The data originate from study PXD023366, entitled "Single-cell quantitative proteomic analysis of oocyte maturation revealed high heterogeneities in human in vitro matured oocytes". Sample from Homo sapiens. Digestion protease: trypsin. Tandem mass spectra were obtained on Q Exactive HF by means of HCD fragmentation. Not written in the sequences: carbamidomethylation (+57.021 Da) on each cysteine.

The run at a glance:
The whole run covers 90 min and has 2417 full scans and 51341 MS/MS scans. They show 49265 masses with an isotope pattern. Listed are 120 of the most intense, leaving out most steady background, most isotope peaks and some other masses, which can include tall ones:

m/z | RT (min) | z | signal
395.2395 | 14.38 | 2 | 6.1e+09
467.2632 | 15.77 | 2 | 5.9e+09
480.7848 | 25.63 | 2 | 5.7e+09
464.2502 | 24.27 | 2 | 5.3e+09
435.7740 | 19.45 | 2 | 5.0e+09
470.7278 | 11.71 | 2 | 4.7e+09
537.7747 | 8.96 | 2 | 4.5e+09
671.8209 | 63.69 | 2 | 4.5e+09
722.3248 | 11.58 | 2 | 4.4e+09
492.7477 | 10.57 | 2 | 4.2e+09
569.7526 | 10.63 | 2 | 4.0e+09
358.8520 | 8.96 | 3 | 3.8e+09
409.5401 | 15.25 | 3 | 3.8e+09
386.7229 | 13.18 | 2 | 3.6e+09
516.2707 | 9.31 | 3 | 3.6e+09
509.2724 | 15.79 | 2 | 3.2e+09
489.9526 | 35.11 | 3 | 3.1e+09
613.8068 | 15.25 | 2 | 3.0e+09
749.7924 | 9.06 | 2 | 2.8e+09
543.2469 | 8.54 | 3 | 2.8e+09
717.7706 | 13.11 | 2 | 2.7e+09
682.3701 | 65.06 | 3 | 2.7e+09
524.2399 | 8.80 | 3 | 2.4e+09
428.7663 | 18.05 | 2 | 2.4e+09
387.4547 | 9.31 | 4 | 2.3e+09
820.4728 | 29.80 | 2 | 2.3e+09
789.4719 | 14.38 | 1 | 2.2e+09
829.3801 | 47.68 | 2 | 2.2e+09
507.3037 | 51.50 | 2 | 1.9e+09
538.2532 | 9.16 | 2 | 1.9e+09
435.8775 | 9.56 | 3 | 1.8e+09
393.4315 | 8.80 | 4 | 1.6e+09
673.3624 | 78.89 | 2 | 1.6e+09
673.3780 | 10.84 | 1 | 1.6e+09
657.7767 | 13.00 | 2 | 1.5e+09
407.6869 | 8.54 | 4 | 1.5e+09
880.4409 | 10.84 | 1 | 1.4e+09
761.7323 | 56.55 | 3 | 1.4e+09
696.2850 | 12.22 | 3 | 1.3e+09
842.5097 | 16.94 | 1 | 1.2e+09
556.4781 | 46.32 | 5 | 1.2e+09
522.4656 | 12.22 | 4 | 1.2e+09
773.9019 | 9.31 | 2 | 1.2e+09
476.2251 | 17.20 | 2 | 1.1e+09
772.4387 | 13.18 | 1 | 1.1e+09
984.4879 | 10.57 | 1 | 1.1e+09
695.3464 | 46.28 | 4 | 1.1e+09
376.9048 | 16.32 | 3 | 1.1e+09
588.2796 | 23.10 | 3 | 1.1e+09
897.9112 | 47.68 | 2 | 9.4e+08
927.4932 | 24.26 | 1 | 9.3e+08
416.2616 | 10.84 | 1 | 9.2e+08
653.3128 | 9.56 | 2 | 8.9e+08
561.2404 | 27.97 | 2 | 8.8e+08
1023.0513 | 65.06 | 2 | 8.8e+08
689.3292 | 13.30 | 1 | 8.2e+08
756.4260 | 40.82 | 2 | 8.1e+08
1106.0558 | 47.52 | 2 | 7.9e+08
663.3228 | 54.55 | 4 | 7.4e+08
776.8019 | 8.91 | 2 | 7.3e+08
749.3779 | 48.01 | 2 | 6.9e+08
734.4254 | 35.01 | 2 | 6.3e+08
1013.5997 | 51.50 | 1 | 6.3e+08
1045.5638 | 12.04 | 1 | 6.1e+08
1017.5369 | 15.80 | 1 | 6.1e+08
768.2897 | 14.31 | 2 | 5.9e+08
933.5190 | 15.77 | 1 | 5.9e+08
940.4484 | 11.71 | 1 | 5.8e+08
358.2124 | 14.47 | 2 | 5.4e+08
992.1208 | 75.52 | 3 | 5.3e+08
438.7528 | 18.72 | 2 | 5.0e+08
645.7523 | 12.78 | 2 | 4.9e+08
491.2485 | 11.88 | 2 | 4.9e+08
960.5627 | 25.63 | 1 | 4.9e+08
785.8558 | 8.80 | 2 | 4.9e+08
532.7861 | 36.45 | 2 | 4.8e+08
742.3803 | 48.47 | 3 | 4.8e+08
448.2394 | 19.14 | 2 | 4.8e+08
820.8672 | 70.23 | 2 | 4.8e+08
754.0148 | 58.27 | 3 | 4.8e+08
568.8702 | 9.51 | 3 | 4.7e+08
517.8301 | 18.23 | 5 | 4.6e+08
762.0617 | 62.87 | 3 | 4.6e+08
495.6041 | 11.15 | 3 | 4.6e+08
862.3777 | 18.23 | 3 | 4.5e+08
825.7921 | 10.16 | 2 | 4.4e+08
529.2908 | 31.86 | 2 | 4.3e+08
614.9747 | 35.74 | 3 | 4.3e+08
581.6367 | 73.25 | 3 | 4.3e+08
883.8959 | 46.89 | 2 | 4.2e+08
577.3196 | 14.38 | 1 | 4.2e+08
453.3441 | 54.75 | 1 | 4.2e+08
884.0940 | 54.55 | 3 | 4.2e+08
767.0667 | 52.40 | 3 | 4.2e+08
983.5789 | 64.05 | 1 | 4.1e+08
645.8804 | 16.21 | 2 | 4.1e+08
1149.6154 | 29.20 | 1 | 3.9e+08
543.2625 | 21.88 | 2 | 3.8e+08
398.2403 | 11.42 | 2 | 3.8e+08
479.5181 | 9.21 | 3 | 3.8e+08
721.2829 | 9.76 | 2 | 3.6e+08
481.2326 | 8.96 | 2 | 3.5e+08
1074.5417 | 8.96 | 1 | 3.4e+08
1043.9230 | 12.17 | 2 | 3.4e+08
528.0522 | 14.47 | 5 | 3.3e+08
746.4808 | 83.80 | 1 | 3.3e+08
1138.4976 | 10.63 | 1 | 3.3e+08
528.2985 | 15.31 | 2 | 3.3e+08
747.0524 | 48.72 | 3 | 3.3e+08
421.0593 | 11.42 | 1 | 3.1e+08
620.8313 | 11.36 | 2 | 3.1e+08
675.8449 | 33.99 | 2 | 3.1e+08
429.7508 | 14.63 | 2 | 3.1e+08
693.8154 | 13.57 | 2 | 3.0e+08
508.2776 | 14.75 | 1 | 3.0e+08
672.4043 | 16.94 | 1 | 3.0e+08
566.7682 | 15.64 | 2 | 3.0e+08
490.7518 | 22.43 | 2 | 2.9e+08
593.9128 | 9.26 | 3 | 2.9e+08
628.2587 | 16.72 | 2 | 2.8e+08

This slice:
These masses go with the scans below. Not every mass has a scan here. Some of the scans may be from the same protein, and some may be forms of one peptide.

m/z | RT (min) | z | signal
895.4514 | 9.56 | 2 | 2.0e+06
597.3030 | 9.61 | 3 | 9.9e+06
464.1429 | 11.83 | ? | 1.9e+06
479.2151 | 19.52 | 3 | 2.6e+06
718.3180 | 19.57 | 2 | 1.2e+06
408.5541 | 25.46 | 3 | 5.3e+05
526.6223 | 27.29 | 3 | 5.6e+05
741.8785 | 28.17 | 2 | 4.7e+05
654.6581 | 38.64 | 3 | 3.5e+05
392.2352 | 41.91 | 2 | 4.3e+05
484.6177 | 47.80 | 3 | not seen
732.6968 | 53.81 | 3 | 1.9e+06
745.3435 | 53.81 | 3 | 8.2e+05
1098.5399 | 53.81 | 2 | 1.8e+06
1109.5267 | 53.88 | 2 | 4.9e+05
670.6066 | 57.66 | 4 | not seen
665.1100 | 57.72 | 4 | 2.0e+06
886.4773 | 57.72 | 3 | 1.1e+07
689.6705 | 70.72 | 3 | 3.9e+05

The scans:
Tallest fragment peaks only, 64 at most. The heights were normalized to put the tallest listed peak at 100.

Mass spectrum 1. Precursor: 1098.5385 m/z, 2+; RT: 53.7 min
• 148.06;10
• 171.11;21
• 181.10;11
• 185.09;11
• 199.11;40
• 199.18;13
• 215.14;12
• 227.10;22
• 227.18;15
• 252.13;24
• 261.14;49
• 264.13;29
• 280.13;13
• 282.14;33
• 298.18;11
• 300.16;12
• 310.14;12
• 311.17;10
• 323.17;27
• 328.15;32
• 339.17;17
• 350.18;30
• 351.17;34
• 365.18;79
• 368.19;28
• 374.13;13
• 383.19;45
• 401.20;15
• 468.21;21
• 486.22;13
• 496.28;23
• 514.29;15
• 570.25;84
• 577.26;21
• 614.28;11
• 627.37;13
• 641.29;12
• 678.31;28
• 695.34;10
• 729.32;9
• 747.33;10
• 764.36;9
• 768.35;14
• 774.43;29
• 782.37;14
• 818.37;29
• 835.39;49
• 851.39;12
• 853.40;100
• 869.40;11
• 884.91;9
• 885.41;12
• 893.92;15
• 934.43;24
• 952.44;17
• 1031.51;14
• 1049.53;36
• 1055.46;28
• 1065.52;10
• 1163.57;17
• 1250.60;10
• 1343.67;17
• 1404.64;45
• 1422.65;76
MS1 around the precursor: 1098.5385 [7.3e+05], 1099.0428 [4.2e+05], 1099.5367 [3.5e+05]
Proposed peptide: QPAAPETSAPVNSGDPTTTILE
Conf.: fairly high, 90%
Other possibilities: none close
Fragment ions:
* 148.06 = y1+
* 171.11 = int. PT-CO
* 181.10 = int. PT-H2O
* 199.11 = int. PT
* 199.18 = int. IL-CO
* 215.14 = int. TI
* 227.10 = int. PE
* 227.18 = int. IL
* 261.14 = y2+
* 280.13 = b3-NH3+
* 282.14 = int. PTT-H2O
* 300.16 = int. PTT
* 310.14 = int. PET-H2O
* 311.17 = int. PVN
* 328.15 = int. PET
* 350.18 = b4-H2O+
* 351.17 = b4-NH3+
* 368.19 = b4+
* 374.13 = int. NSGD
* 401.20 = int. PTTT
* 486.22 = int. PETSA
* 514.29 = int. PTTTI
* 570.25 = int. PVNSGD
* 577.26 = b6-NH3+
* 627.37 = int. PTTTIL
* 678.31 = b7-NH3+
* 695.34 = b7+
* 764.36 = b8-H2O+
* 774.43 = y7+
* 782.37 = b8+
* 835.39 = b9-H2O+
* 853.40 = b9+
* 1031.51 = b11-H2O+
* 1049.53 = b11+
* 1163.57 = b12+
* 1250.60 = b13+
* 1343.67 = y13+
* 1404.64 = b15-H2O+
* 1422.65 = b15+

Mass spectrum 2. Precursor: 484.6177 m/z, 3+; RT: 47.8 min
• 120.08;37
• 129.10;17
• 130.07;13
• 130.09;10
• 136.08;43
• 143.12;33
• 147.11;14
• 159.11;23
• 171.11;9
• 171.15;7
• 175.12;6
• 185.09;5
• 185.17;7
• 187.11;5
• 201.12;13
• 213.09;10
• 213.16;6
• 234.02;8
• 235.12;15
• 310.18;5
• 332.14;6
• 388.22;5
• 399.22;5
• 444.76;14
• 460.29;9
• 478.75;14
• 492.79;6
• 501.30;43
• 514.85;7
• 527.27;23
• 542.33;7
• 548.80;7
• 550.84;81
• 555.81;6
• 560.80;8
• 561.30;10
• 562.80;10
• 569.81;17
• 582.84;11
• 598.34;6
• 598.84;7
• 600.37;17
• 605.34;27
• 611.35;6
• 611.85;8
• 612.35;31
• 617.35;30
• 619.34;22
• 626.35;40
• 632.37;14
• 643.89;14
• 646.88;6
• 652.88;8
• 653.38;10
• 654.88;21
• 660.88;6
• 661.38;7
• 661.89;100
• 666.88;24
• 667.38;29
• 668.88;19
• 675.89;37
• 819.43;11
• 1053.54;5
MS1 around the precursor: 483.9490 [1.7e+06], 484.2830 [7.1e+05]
Proposed peptide: QLLYLEKYRPK picked at isotope +1
Conf.: low, 40%
Other possibilities: Q[Deamidated]LLYLEKYRPK (very low, 5%)
A deamidated peptide is hard to tell from a heavier isotope of the unmodified one.
Fragment ions (top candidate):
* 129.10 = y1-H2O+
* 130.09 = y1-NH3+
* 136.08 = Imm-Y
* 147.11 = y1+
* 444.76 = b7++
* 548.80 = y8++
* 605.34 = y9++
* 652.88 = b10++
* 653.38 = y10-NH3++
* 661.89 = y10++

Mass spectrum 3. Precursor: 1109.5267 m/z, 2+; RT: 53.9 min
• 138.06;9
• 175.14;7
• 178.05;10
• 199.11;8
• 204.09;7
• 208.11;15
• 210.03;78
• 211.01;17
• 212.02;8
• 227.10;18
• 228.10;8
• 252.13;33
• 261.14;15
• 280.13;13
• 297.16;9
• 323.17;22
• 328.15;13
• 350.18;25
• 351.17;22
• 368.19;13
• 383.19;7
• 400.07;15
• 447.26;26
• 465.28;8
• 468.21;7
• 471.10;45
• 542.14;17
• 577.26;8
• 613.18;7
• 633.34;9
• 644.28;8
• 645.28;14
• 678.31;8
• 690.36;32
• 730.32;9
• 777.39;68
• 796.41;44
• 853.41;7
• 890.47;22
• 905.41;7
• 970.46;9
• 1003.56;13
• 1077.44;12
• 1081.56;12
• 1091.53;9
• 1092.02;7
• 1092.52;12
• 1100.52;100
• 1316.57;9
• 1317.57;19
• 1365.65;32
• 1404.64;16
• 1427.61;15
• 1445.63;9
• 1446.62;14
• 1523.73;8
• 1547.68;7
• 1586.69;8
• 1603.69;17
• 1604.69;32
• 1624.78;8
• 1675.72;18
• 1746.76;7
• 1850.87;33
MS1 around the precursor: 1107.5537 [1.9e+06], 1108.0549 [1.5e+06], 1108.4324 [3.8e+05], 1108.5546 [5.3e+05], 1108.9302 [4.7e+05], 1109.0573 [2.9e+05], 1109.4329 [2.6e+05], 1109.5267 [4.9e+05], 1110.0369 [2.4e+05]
Proposed peptide: QPAAPETSAPVNSGDPTTTILE with a sodium ion in place of a proton (+21.982 Da) (unlocalised)
Conf.: low, 40%
Other possibilities: none close
Fragment ions:
* 208.11 = b2-H2O+
* 261.14 = y2+
* 280.13 = b3-NH3+
* 297.16 = b3+
* 328.15 = int. PET
* 350.18 = b4-H2O+
* 351.17 = b4-NH3+
* 368.19 = b4+
* 577.26 = b6-NH3+
* 678.31 = b7-NH3+
* 853.41 = b9+
* 1100.52 = precursor-H2O++
* 1365.65 = y13+
* 1427.61 = b15-NH3+
* 1523.73 = y15+
* 1624.78 = y16+
* 1850.87 = y18+

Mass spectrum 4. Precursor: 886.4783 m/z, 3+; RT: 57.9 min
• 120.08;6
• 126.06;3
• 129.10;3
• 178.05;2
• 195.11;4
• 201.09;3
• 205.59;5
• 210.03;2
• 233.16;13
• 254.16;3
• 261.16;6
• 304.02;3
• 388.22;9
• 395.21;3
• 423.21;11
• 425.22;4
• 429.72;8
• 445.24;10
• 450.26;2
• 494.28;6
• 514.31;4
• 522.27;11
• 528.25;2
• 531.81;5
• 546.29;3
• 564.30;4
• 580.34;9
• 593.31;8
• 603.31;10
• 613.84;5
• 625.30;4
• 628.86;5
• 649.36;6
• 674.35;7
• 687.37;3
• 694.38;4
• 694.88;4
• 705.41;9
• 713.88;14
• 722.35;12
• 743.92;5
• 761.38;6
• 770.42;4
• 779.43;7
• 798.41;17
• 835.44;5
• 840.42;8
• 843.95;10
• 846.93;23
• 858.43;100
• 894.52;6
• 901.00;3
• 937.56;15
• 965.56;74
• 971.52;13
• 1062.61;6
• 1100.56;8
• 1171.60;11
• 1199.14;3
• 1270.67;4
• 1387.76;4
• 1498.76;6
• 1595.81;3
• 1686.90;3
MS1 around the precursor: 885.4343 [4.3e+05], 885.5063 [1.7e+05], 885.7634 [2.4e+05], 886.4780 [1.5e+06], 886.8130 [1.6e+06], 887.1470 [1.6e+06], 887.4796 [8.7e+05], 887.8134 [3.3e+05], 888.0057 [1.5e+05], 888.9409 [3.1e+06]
Proposed peptide: FIPRPPSVAPPPMVAEIPSAGTGPGSK
Conf.: high, 99%
Other possibilities: none close
Fragment ions:
* 120.08 = Imm-F
* 129.10 = y1-H2O+
* 195.11 = int. PP
* 201.09 = int. AE
* 233.16 = a2+
* 254.16 = int. PR
* 261.16 = b2+
* 388.22 = y4+
* 423.21 = int. PPPM
* 425.22 = int. PPMV
* 429.72 = y10++
* 445.24 = y5+
* 514.31 = b4+
* 522.27 = int. PPPMV
* 528.25 = int. PMVAE
* 531.81 = b10++
* 546.29 = y6+
* 580.34 = b11++
* 593.31 = int. PPPMVA
* 603.31 = y7+
* 625.30 = int. PPMVAE
* 628.86 = b12++
* 674.35 = y8+
* 694.38 = b13++
* 743.92 = b14++
* 761.38 = y9+
* 770.42 = b15-H2O++
* 779.43 = b15++
* 798.41 = y17++
* 835.44 = b16-NH3++
* 840.42 = y10-H2O+
* 843.95 = b16++
* 846.93 = y18++
* 858.43 = y10+
* 894.52 = b8+
* 937.56 = a9+
* 965.56 = b9+
* 971.52 = y11+
* 1062.61 = b10+
* 1100.56 = y12+
* 1171.60 = y13+
* 1199.14 = y25++
* 1270.67 = y14+
* 1387.76 = b13+
* 1498.76 = y16+
* 1595.81 = y17+
* 1686.90 = b16+

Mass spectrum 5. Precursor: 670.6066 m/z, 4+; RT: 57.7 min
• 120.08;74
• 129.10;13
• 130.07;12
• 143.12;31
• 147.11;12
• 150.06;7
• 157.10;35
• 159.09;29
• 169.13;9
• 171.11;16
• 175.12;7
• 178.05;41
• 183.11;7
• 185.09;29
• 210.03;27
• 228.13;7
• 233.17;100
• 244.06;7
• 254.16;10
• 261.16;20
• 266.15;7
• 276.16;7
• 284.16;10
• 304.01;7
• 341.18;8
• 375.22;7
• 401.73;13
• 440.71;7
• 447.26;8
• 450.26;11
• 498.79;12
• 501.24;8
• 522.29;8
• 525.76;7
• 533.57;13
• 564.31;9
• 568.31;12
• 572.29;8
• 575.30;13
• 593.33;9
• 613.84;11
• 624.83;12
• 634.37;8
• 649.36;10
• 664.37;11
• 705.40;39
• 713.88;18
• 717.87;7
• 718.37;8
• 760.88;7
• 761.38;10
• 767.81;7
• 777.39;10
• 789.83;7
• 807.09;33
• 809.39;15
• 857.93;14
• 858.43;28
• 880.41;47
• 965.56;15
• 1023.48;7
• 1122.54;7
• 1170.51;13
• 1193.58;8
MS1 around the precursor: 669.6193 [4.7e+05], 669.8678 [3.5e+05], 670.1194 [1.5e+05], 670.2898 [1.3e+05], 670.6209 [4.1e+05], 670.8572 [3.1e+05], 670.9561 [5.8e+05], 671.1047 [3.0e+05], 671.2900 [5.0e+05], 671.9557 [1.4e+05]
Proposed peptide: FIPRPPSVAPPPMVAEIPSAGTGPGSK with a sodium ion in place of a proton (+21.982 Da); the site is not settled
Conf.: low, 40%
Other possibilities: none close
Fragment ions:
* 120.08 = Imm-F
* 129.10 = y1-H2O+
* 147.11 = y1+
* 233.17 = a2+
* 261.16 = b2+
* 266.15 = int. APP
* 284.16 = int. PSV
* 760.88 = y16++
* 761.38 = y9+
* 807.09 = y25+++
* 809.39 = y17++
* 857.93 = y18++
* 858.43 = y10+
* 965.56 = b9+
* 1122.54 = y12+
* 1193.58 = y13+

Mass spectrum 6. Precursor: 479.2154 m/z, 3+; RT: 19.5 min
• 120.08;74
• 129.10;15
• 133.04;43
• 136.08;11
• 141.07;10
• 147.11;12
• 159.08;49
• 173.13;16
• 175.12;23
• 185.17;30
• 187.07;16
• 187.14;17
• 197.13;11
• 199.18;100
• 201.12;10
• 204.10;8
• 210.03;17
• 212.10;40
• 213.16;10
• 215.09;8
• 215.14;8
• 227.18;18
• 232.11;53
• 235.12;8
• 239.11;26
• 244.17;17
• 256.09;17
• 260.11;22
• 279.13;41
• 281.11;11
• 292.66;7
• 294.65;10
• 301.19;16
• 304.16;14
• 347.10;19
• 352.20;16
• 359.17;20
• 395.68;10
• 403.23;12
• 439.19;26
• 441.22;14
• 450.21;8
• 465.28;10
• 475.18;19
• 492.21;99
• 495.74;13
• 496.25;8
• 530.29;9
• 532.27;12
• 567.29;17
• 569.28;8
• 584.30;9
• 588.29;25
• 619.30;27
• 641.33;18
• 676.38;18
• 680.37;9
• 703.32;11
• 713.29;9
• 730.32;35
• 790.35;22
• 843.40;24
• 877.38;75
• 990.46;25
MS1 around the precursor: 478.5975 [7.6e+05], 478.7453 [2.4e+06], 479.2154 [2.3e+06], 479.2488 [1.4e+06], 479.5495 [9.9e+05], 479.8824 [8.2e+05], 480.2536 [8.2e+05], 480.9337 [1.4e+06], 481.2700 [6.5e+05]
Proposed peptide: DACVISSDFHER
Conf.: high, 99%
Other possibilities: none close
Fragment ions:
* 120.08 = Imm-F
* 133.04 = Imm-C(cam)
* 159.08 = a2+
* 175.12 = y1+
* 187.07 = b2+
* 294.65 = y4++
* 304.16 = y2+
* 347.10 = b3+
* 395.68 = y6++
* 439.19 = y7++
* 441.22 = y3+
* 495.74 = y8++
* 588.29 = y4+
* 703.32 = y5+
* 790.35 = y6+
* 877.38 = y7+
* 990.46 = y8+

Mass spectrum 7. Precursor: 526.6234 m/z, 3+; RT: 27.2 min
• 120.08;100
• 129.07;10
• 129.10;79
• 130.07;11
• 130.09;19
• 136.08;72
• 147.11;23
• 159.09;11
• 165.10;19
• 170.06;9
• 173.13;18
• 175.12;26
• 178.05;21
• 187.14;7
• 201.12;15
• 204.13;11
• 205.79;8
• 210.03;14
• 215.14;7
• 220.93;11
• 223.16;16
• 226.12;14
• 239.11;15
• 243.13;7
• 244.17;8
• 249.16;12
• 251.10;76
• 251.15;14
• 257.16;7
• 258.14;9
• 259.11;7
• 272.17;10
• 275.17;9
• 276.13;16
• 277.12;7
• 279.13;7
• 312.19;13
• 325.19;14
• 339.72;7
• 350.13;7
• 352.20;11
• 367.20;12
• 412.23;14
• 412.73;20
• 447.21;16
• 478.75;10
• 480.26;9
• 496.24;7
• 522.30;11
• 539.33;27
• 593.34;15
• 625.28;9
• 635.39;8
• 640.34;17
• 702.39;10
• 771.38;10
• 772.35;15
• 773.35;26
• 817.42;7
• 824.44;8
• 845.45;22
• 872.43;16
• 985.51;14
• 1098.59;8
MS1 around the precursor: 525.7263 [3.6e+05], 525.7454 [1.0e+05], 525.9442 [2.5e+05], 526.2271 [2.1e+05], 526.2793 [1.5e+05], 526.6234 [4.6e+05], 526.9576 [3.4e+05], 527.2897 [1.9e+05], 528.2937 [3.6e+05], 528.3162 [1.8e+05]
Proposed peptide: AGLTHIITMDLHQK
Conf.: medium, 75%
Other possibilities: AGLTHLITMDLHQK (very low, 20%)
Mass alone cannot separate the I and L versions.
Fragment ions (top candidate):
* 129.07 = b2+
* 129.10 = y1-H2O+
* 130.09 = y1-NH3+
* 147.11 = y1+
* 257.16 = y2-H2O+
* 258.14 = y2-NH3+
* 275.17 = y2+
* 325.19 = b4-H2O+
* 412.23 = y3+
* 480.26 = b5+
* 593.34 = b6+
* 640.34 = y5+
* 771.38 = y6+
* 872.43 = y7+
* 985.51 = y8+
* 1098.59 = y9+
Further peaks fit a co-eluting peptide: DYFEEYGK (2+), giving y2+ 204.13, y3+ 367.20, y4+ 496.24, y5+ 625.28, y6+ 772.35

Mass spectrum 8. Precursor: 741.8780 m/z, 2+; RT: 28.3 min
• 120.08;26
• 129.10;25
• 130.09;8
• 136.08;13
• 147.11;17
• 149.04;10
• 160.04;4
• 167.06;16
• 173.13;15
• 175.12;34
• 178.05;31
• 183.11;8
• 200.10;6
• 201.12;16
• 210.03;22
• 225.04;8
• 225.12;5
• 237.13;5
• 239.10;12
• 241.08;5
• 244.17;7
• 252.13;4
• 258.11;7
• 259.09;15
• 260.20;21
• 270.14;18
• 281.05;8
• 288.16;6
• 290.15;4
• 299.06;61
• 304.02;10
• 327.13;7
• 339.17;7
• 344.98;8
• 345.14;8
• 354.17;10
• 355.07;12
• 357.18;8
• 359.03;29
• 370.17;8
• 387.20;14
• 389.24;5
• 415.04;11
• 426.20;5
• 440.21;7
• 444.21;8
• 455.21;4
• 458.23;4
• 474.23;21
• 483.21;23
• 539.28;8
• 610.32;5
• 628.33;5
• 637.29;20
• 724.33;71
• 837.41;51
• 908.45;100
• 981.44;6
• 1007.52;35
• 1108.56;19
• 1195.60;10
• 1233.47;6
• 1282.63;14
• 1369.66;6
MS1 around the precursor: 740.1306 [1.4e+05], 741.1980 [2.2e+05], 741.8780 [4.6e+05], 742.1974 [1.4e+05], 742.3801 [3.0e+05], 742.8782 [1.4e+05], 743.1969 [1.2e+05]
Proposed peptide: LSSSTVAISYSPDR
Conf.: high, 99%
Other possibilities: none close
Fragment ions:
* 136.08 = Imm-Y
* 173.13 = a2+
* 175.12 = y1+
* 183.11 = b2-H2O+
* 201.12 = b2+
* 270.14 = b3-H2O+
* 288.16 = b3+
* 290.15 = y2+
* 357.18 = b4-H2O+
* 370.17 = y3-NH3+
* 387.20 = y3+
* 458.23 = b5-H2O+
* 474.23 = y4+
* 628.33 = b7-H2O+
* 637.29 = y5+
* 724.33 = y6+
* 837.41 = y7+
* 908.45 = y8+
* 1007.52 = y9+
* 1108.56 = y10+
* 1195.60 = y11+
* 1282.63 = y12+
* 1369.66 = y13+

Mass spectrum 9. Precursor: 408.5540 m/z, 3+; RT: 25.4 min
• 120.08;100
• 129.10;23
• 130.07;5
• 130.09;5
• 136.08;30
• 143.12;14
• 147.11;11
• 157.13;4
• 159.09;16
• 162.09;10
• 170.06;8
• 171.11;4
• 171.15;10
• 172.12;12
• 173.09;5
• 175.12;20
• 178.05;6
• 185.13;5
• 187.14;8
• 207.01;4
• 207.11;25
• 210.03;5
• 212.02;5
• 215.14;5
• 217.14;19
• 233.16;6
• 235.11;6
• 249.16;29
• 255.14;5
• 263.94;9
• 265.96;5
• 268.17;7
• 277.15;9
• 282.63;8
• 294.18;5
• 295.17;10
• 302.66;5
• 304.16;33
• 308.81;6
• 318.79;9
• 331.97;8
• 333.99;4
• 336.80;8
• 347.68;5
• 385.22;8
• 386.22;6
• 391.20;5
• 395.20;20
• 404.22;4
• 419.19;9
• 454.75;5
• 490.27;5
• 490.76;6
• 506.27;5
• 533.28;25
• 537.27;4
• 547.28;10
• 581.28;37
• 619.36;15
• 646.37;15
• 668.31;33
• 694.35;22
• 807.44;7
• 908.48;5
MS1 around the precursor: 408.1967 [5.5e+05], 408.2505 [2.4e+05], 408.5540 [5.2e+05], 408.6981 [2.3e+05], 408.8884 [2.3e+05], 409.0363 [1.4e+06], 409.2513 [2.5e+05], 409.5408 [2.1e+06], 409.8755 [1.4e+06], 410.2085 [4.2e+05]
Proposed peptide: MLATLFKDER
Conf.: high, 99%
Other possibilities: none close
Fragment ions:
* 120.08 = Imm-F
* 175.12 = y1+
* 217.14 = a2+
* 304.16 = y2+
* 347.68 = y5++
* 391.20 = int. FKD
* 404.22 = y6++
* 419.19 = y3+
* 454.75 = y7++
* 490.27 = y8++
* 490.76 = y8++ iso1
* 547.28 = y4+
* 694.35 = y5+
* 807.44 = y6+
* 908.48 = y7+

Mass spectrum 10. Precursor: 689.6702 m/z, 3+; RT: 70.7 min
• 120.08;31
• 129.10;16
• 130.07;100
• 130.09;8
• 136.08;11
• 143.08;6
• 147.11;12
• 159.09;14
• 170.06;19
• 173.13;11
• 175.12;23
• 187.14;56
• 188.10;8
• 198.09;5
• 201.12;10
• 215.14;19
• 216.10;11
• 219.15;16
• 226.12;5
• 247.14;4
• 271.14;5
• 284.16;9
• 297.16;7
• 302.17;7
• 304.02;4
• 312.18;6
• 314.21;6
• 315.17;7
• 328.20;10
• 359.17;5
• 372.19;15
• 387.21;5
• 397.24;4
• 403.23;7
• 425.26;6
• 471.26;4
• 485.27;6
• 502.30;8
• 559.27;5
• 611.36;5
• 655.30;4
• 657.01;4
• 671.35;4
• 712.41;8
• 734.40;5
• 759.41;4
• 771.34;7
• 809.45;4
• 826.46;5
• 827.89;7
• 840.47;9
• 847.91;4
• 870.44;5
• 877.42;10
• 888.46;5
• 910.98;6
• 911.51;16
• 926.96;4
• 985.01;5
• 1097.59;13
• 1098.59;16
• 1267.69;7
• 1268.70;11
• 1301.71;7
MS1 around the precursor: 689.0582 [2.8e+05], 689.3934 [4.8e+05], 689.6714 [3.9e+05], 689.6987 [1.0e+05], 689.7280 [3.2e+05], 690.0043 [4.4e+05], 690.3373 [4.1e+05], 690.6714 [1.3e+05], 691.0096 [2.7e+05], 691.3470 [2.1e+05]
Proposed peptide: NTVVLFVPQQEAWVVER with an iron(III) ion in place of three protons (+52.911 Da) (unlocalised)
Conf.: low, 40%
Other possibilities: none close
Fragment ions:
* 120.08 = Imm-F
* 159.09 = Imm-W
* 175.12 = y1+
* 188.10 = a2+
* 198.09 = b2-H2O+
* 216.10 = b2+
* 297.16 = b3-H2O+
* 315.17 = b3+
* 403.23 = y3+
* 485.27 = y4-NH3+
* 502.30 = y4+
* 671.35 = y5-NH3+
* 759.41 = y6+

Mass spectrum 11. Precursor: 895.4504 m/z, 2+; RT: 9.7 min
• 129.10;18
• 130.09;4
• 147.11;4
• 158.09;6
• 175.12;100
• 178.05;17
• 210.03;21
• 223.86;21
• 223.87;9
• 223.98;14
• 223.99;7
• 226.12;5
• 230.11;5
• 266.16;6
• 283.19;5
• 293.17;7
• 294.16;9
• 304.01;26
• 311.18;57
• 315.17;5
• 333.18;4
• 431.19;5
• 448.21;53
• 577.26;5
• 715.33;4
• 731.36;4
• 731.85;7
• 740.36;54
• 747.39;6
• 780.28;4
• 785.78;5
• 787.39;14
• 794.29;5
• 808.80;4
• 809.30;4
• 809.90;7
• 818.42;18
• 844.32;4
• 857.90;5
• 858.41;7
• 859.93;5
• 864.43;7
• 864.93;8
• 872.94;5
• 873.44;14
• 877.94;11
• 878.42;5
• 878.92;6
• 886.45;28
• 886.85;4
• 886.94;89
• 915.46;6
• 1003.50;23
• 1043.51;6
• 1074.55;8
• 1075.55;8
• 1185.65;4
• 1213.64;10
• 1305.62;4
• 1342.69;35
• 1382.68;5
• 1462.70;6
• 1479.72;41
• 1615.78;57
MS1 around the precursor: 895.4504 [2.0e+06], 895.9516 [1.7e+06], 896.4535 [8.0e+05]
Proposed peptide: GPRPPNQQQPIEGTDR
Conf.: high, 99%
Other possibilities: none close
Fragment ions:
* 158.09 = y1-NH3+
* 175.12 = y1+
* 226.12 = int. QP
* 283.19 = a3+
* 293.17 = b3-H2O+
* 294.16 = b3-NH3+
* 311.18 = b3+
* 431.19 = y4-NH3+
* 448.21 = y4+
* 577.26 = y5+
* 731.36 = y13-H2O++
* 731.85 = y13-NH3++
* 740.36 = y13++
* 747.39 = b7+
* 787.39 = y7+
* 809.90 = y14-NH3++
* 818.42 = y14++
* 858.41 = b8-NH3+
* 886.45 = precursor-H2O++
* 886.94 = precursor-NH3++
* 915.46 = y8+
* 1003.50 = b9+
* 1043.51 = y9+
* 1185.65 = a11+
* 1213.64 = b11+
* 1342.69 = b12+
* 1382.68 = y12+
* 1462.70 = y13-NH3+
* 1479.72 = y13+
* 1615.78 = b15+

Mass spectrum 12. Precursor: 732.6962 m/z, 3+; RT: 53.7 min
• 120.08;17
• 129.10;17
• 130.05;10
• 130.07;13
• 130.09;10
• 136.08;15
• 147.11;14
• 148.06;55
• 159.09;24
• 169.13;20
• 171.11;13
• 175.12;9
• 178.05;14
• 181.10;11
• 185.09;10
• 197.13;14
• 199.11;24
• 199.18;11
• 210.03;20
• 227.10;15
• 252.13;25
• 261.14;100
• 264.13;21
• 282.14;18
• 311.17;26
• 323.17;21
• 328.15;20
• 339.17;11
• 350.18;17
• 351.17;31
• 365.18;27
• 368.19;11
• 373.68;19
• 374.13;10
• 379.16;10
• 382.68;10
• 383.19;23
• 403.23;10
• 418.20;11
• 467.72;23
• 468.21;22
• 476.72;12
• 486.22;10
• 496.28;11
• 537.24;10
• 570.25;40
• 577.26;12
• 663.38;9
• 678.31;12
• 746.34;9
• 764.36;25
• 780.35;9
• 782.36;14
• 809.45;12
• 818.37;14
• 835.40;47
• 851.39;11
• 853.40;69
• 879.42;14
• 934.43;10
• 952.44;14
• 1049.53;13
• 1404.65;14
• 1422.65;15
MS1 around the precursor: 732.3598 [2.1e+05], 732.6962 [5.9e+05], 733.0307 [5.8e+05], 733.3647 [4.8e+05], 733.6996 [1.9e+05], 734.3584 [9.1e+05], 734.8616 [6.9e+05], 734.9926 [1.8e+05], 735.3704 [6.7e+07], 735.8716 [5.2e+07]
Same neutral mass as scan 1, in a different charge state and at about the same time. The peaks in common include that scan's b4+, b8+, b9+, b11+, b15+, y1+ and y2+.
Proposed peptide: QPAAPETSAPVNSGDPTTTILE
Conf.: fairly high, 90%
Other possibilities: none close
Fragment ions:
* 130.05 = y1-H2O+
* 148.06 = y1+
* 261.14 = y2+
* 311.17 = int. PVN
* 328.15 = int. PET
* 350.18 = b4-H2O+
* 351.17 = b4-NH3+
* 368.19 = b4+
* 374.13 = int. NSGD
* 486.22 = int. PETSA
* 570.25 = int. PVNSGD
* 577.26 = b6-NH3+
* 678.31 = b7-NH3+
* 764.36 = b8-H2O+
* 782.36 = b8+
* 835.40 = b9-H2O+
* 853.40 = b9+
* 1049.53 = b11+
* 1404.65 = b15-H2O+
* 1422.65 = b15+

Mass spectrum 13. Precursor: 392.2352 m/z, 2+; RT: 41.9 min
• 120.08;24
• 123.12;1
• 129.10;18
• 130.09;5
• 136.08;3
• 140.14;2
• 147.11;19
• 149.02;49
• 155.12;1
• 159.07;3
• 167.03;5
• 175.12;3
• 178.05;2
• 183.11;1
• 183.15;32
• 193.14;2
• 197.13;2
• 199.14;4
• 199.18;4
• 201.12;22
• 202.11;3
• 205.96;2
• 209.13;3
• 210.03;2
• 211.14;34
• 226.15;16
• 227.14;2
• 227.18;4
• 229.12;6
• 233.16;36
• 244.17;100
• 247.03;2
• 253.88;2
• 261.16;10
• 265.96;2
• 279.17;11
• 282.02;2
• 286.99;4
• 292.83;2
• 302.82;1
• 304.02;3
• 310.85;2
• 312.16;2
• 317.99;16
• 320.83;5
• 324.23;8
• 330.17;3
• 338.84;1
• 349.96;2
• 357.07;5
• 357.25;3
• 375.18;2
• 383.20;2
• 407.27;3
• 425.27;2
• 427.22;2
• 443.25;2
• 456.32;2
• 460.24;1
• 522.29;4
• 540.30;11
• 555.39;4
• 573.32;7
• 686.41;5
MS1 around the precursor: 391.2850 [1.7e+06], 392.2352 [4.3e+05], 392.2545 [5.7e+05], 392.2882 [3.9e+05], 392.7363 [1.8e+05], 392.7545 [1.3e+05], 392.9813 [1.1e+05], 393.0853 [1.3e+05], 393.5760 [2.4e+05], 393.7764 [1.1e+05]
Proposed peptide: EVTIPPK
Conf.: fairly high, 85%
Other possibilities: none close
Fragment ions:
* 129.10 = y1-H2O+
* 130.09 = y1-NH3+
* 147.11 = y1+
* 201.12 = a2+
* 226.15 = y2-H2O+
* 227.14 = y2-NH3+
* 229.12 = b2+
* 244.17 = y2+
* 312.16 = b3-H2O+
* 330.17 = b3+
* 443.25 = b4+
* 522.29 = b5-H2O+
* 540.30 = b5+

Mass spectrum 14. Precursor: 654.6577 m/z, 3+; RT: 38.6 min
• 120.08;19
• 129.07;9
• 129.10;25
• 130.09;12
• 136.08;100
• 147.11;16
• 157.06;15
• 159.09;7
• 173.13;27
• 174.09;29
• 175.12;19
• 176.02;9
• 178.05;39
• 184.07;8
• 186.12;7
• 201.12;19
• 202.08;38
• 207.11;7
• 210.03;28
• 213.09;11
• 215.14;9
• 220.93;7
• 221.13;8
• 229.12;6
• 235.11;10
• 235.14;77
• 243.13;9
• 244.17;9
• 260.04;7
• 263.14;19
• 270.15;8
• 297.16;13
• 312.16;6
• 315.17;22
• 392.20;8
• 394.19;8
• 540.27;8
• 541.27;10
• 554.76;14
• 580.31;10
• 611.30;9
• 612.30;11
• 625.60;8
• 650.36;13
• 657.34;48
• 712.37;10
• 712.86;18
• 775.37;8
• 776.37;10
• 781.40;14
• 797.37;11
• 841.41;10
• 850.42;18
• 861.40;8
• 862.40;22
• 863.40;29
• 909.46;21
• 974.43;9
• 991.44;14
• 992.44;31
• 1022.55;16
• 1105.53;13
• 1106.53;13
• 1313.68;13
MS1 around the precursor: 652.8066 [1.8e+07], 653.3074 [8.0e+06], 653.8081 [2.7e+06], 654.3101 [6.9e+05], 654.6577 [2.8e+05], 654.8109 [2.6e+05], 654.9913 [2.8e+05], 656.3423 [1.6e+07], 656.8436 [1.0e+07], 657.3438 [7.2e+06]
Proposed peptide: YVEEQPGHLQMGFASIR
Conf.: high, 99%
Other possibilities: none close
Fragment ions:
* 120.08 = Imm-F
* 136.08 = Imm-Y
* 175.12 = y1+
* 235.14 = a2+
* 263.14 = b2+
* 580.31 = y10++
* 650.36 = y6+
* 657.34 = y12++
* 712.37 = y13-H2O++
* 712.86 = y13-NH3++
* 781.40 = y7+
* 841.41 = y15-H2O++
* 850.42 = y15++
* 909.46 = y8+
* 1022.55 = y9+
* 1313.68 = y12+

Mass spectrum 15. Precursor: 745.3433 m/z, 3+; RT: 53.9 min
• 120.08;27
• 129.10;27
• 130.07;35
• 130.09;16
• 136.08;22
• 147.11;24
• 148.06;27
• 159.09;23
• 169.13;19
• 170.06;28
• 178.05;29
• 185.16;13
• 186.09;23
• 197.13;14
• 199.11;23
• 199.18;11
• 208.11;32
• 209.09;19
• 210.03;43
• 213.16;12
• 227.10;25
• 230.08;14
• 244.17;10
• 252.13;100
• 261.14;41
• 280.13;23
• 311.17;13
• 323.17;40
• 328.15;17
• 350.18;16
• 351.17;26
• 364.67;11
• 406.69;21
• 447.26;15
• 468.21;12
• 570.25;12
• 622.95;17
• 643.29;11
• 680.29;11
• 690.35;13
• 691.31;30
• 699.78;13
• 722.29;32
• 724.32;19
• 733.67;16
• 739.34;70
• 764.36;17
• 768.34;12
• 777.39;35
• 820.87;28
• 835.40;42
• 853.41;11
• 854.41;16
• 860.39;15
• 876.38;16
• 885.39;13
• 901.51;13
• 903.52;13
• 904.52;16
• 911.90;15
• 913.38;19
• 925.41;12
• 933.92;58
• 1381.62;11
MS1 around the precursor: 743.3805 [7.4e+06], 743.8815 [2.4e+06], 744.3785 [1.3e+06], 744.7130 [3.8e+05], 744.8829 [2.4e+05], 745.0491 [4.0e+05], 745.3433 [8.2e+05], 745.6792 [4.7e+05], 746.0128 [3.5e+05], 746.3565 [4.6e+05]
Proposed peptide: QPAAPETSAPVNSGDPTTTILE and a calcium ion in place of two protons (+37.947 Da), position not fixed by the fragments
Conf.: low, 40%
Other possibilities: none close
Fragment ions:
* 148.06 = y1+
* 208.11 = b2-H2O+
* 209.09 = b2-NH3+
* 261.14 = y2+
* 280.13 = b3-NH3+
* 311.17 = int. PVN
* 328.15 = int. PET
* 350.18 = b4-H2O+
* 351.17 = b4-NH3+
* 739.34 = precursor-H2O+++
* 764.36 = b8-H2O+
* 835.40 = b9-H2O+
* 853.41 = b9+
* 1381.62 = y13+

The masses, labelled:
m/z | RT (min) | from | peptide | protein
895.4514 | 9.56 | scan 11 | GPRPPNQQQPIEGTDR | YBX2
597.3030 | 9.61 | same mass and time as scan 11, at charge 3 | GPRPPNQQQPIEGTDR | YBX2
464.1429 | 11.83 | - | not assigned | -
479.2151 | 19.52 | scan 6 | DACVISSDFHER | TM9SF2
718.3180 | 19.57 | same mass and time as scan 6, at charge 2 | DACVISSDFHER | TM9SF2
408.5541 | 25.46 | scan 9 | MLATLFKDER | COPS4
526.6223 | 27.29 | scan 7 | AGLTHIITMDLHQK (I or L uncertain) | PRPSAP1 (or a close relative)
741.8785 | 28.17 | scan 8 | LSSSTVAISYSPDR | MAP7D2
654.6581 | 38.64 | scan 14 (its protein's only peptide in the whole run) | YVEEQPGHLQMGFASIR | APOOL (rests on one peptide)
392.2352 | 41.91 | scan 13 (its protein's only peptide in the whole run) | EVTIPPK | CAST (rests on one peptide)
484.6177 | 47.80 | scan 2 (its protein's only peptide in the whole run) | QLLYLEKYRPK picked at isotope +1 (only a guess) | PTP4A1 (or a close relative), if the peptide is right (rests on one peptide)
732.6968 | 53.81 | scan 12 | QPAAPETSAPVNSGDPTTTILE | YBX2
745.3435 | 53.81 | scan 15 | QPAAPETSAPVNSGDPTTTILE with a calcium ion in place of two protons (+37.947 Da) (unlocalised) (only a guess) | YBX2, if the peptide is right
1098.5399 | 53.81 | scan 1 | QPAAPETSAPVNSGDPTTTILE | YBX2
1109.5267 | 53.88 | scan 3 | QPAAPETSAPVNSGDPTTTILE with a sodium ion in place of a proton (+21.982 Da) (unlocalised) (only a guess) | YBX2, if the peptide is right
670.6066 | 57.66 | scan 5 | FIPRPPSVAPPPMVAEIPSAGTGPGSK + a sodium ion in place of a proton (+21.982 Da) (site open) (only a guess) | YBX2, if the peptide is right
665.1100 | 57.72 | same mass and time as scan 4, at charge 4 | FIPRPPSVAPPPMVAEIPSAGTGPGSK | YBX2
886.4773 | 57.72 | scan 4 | FIPRPPSVAPPPMVAEIPSAGTGPGSK | YBX2
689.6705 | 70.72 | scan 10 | NTVVLFVPQQEAWVVER and an iron(III) ion in place of three protons (+52.911 Da), position not fixed by the fragments (only a guess) | STOML2, if the peptide is right

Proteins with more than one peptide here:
- Scans 1, 4, 11 and 12: 3 peptides of Y-box-binding protein 2 (YBX2, Q9Y2T7). These scans cover residues 183-209, 237-252 and 343-364 of its 364 residues. Scans 3, 5 and 15 may belong here too.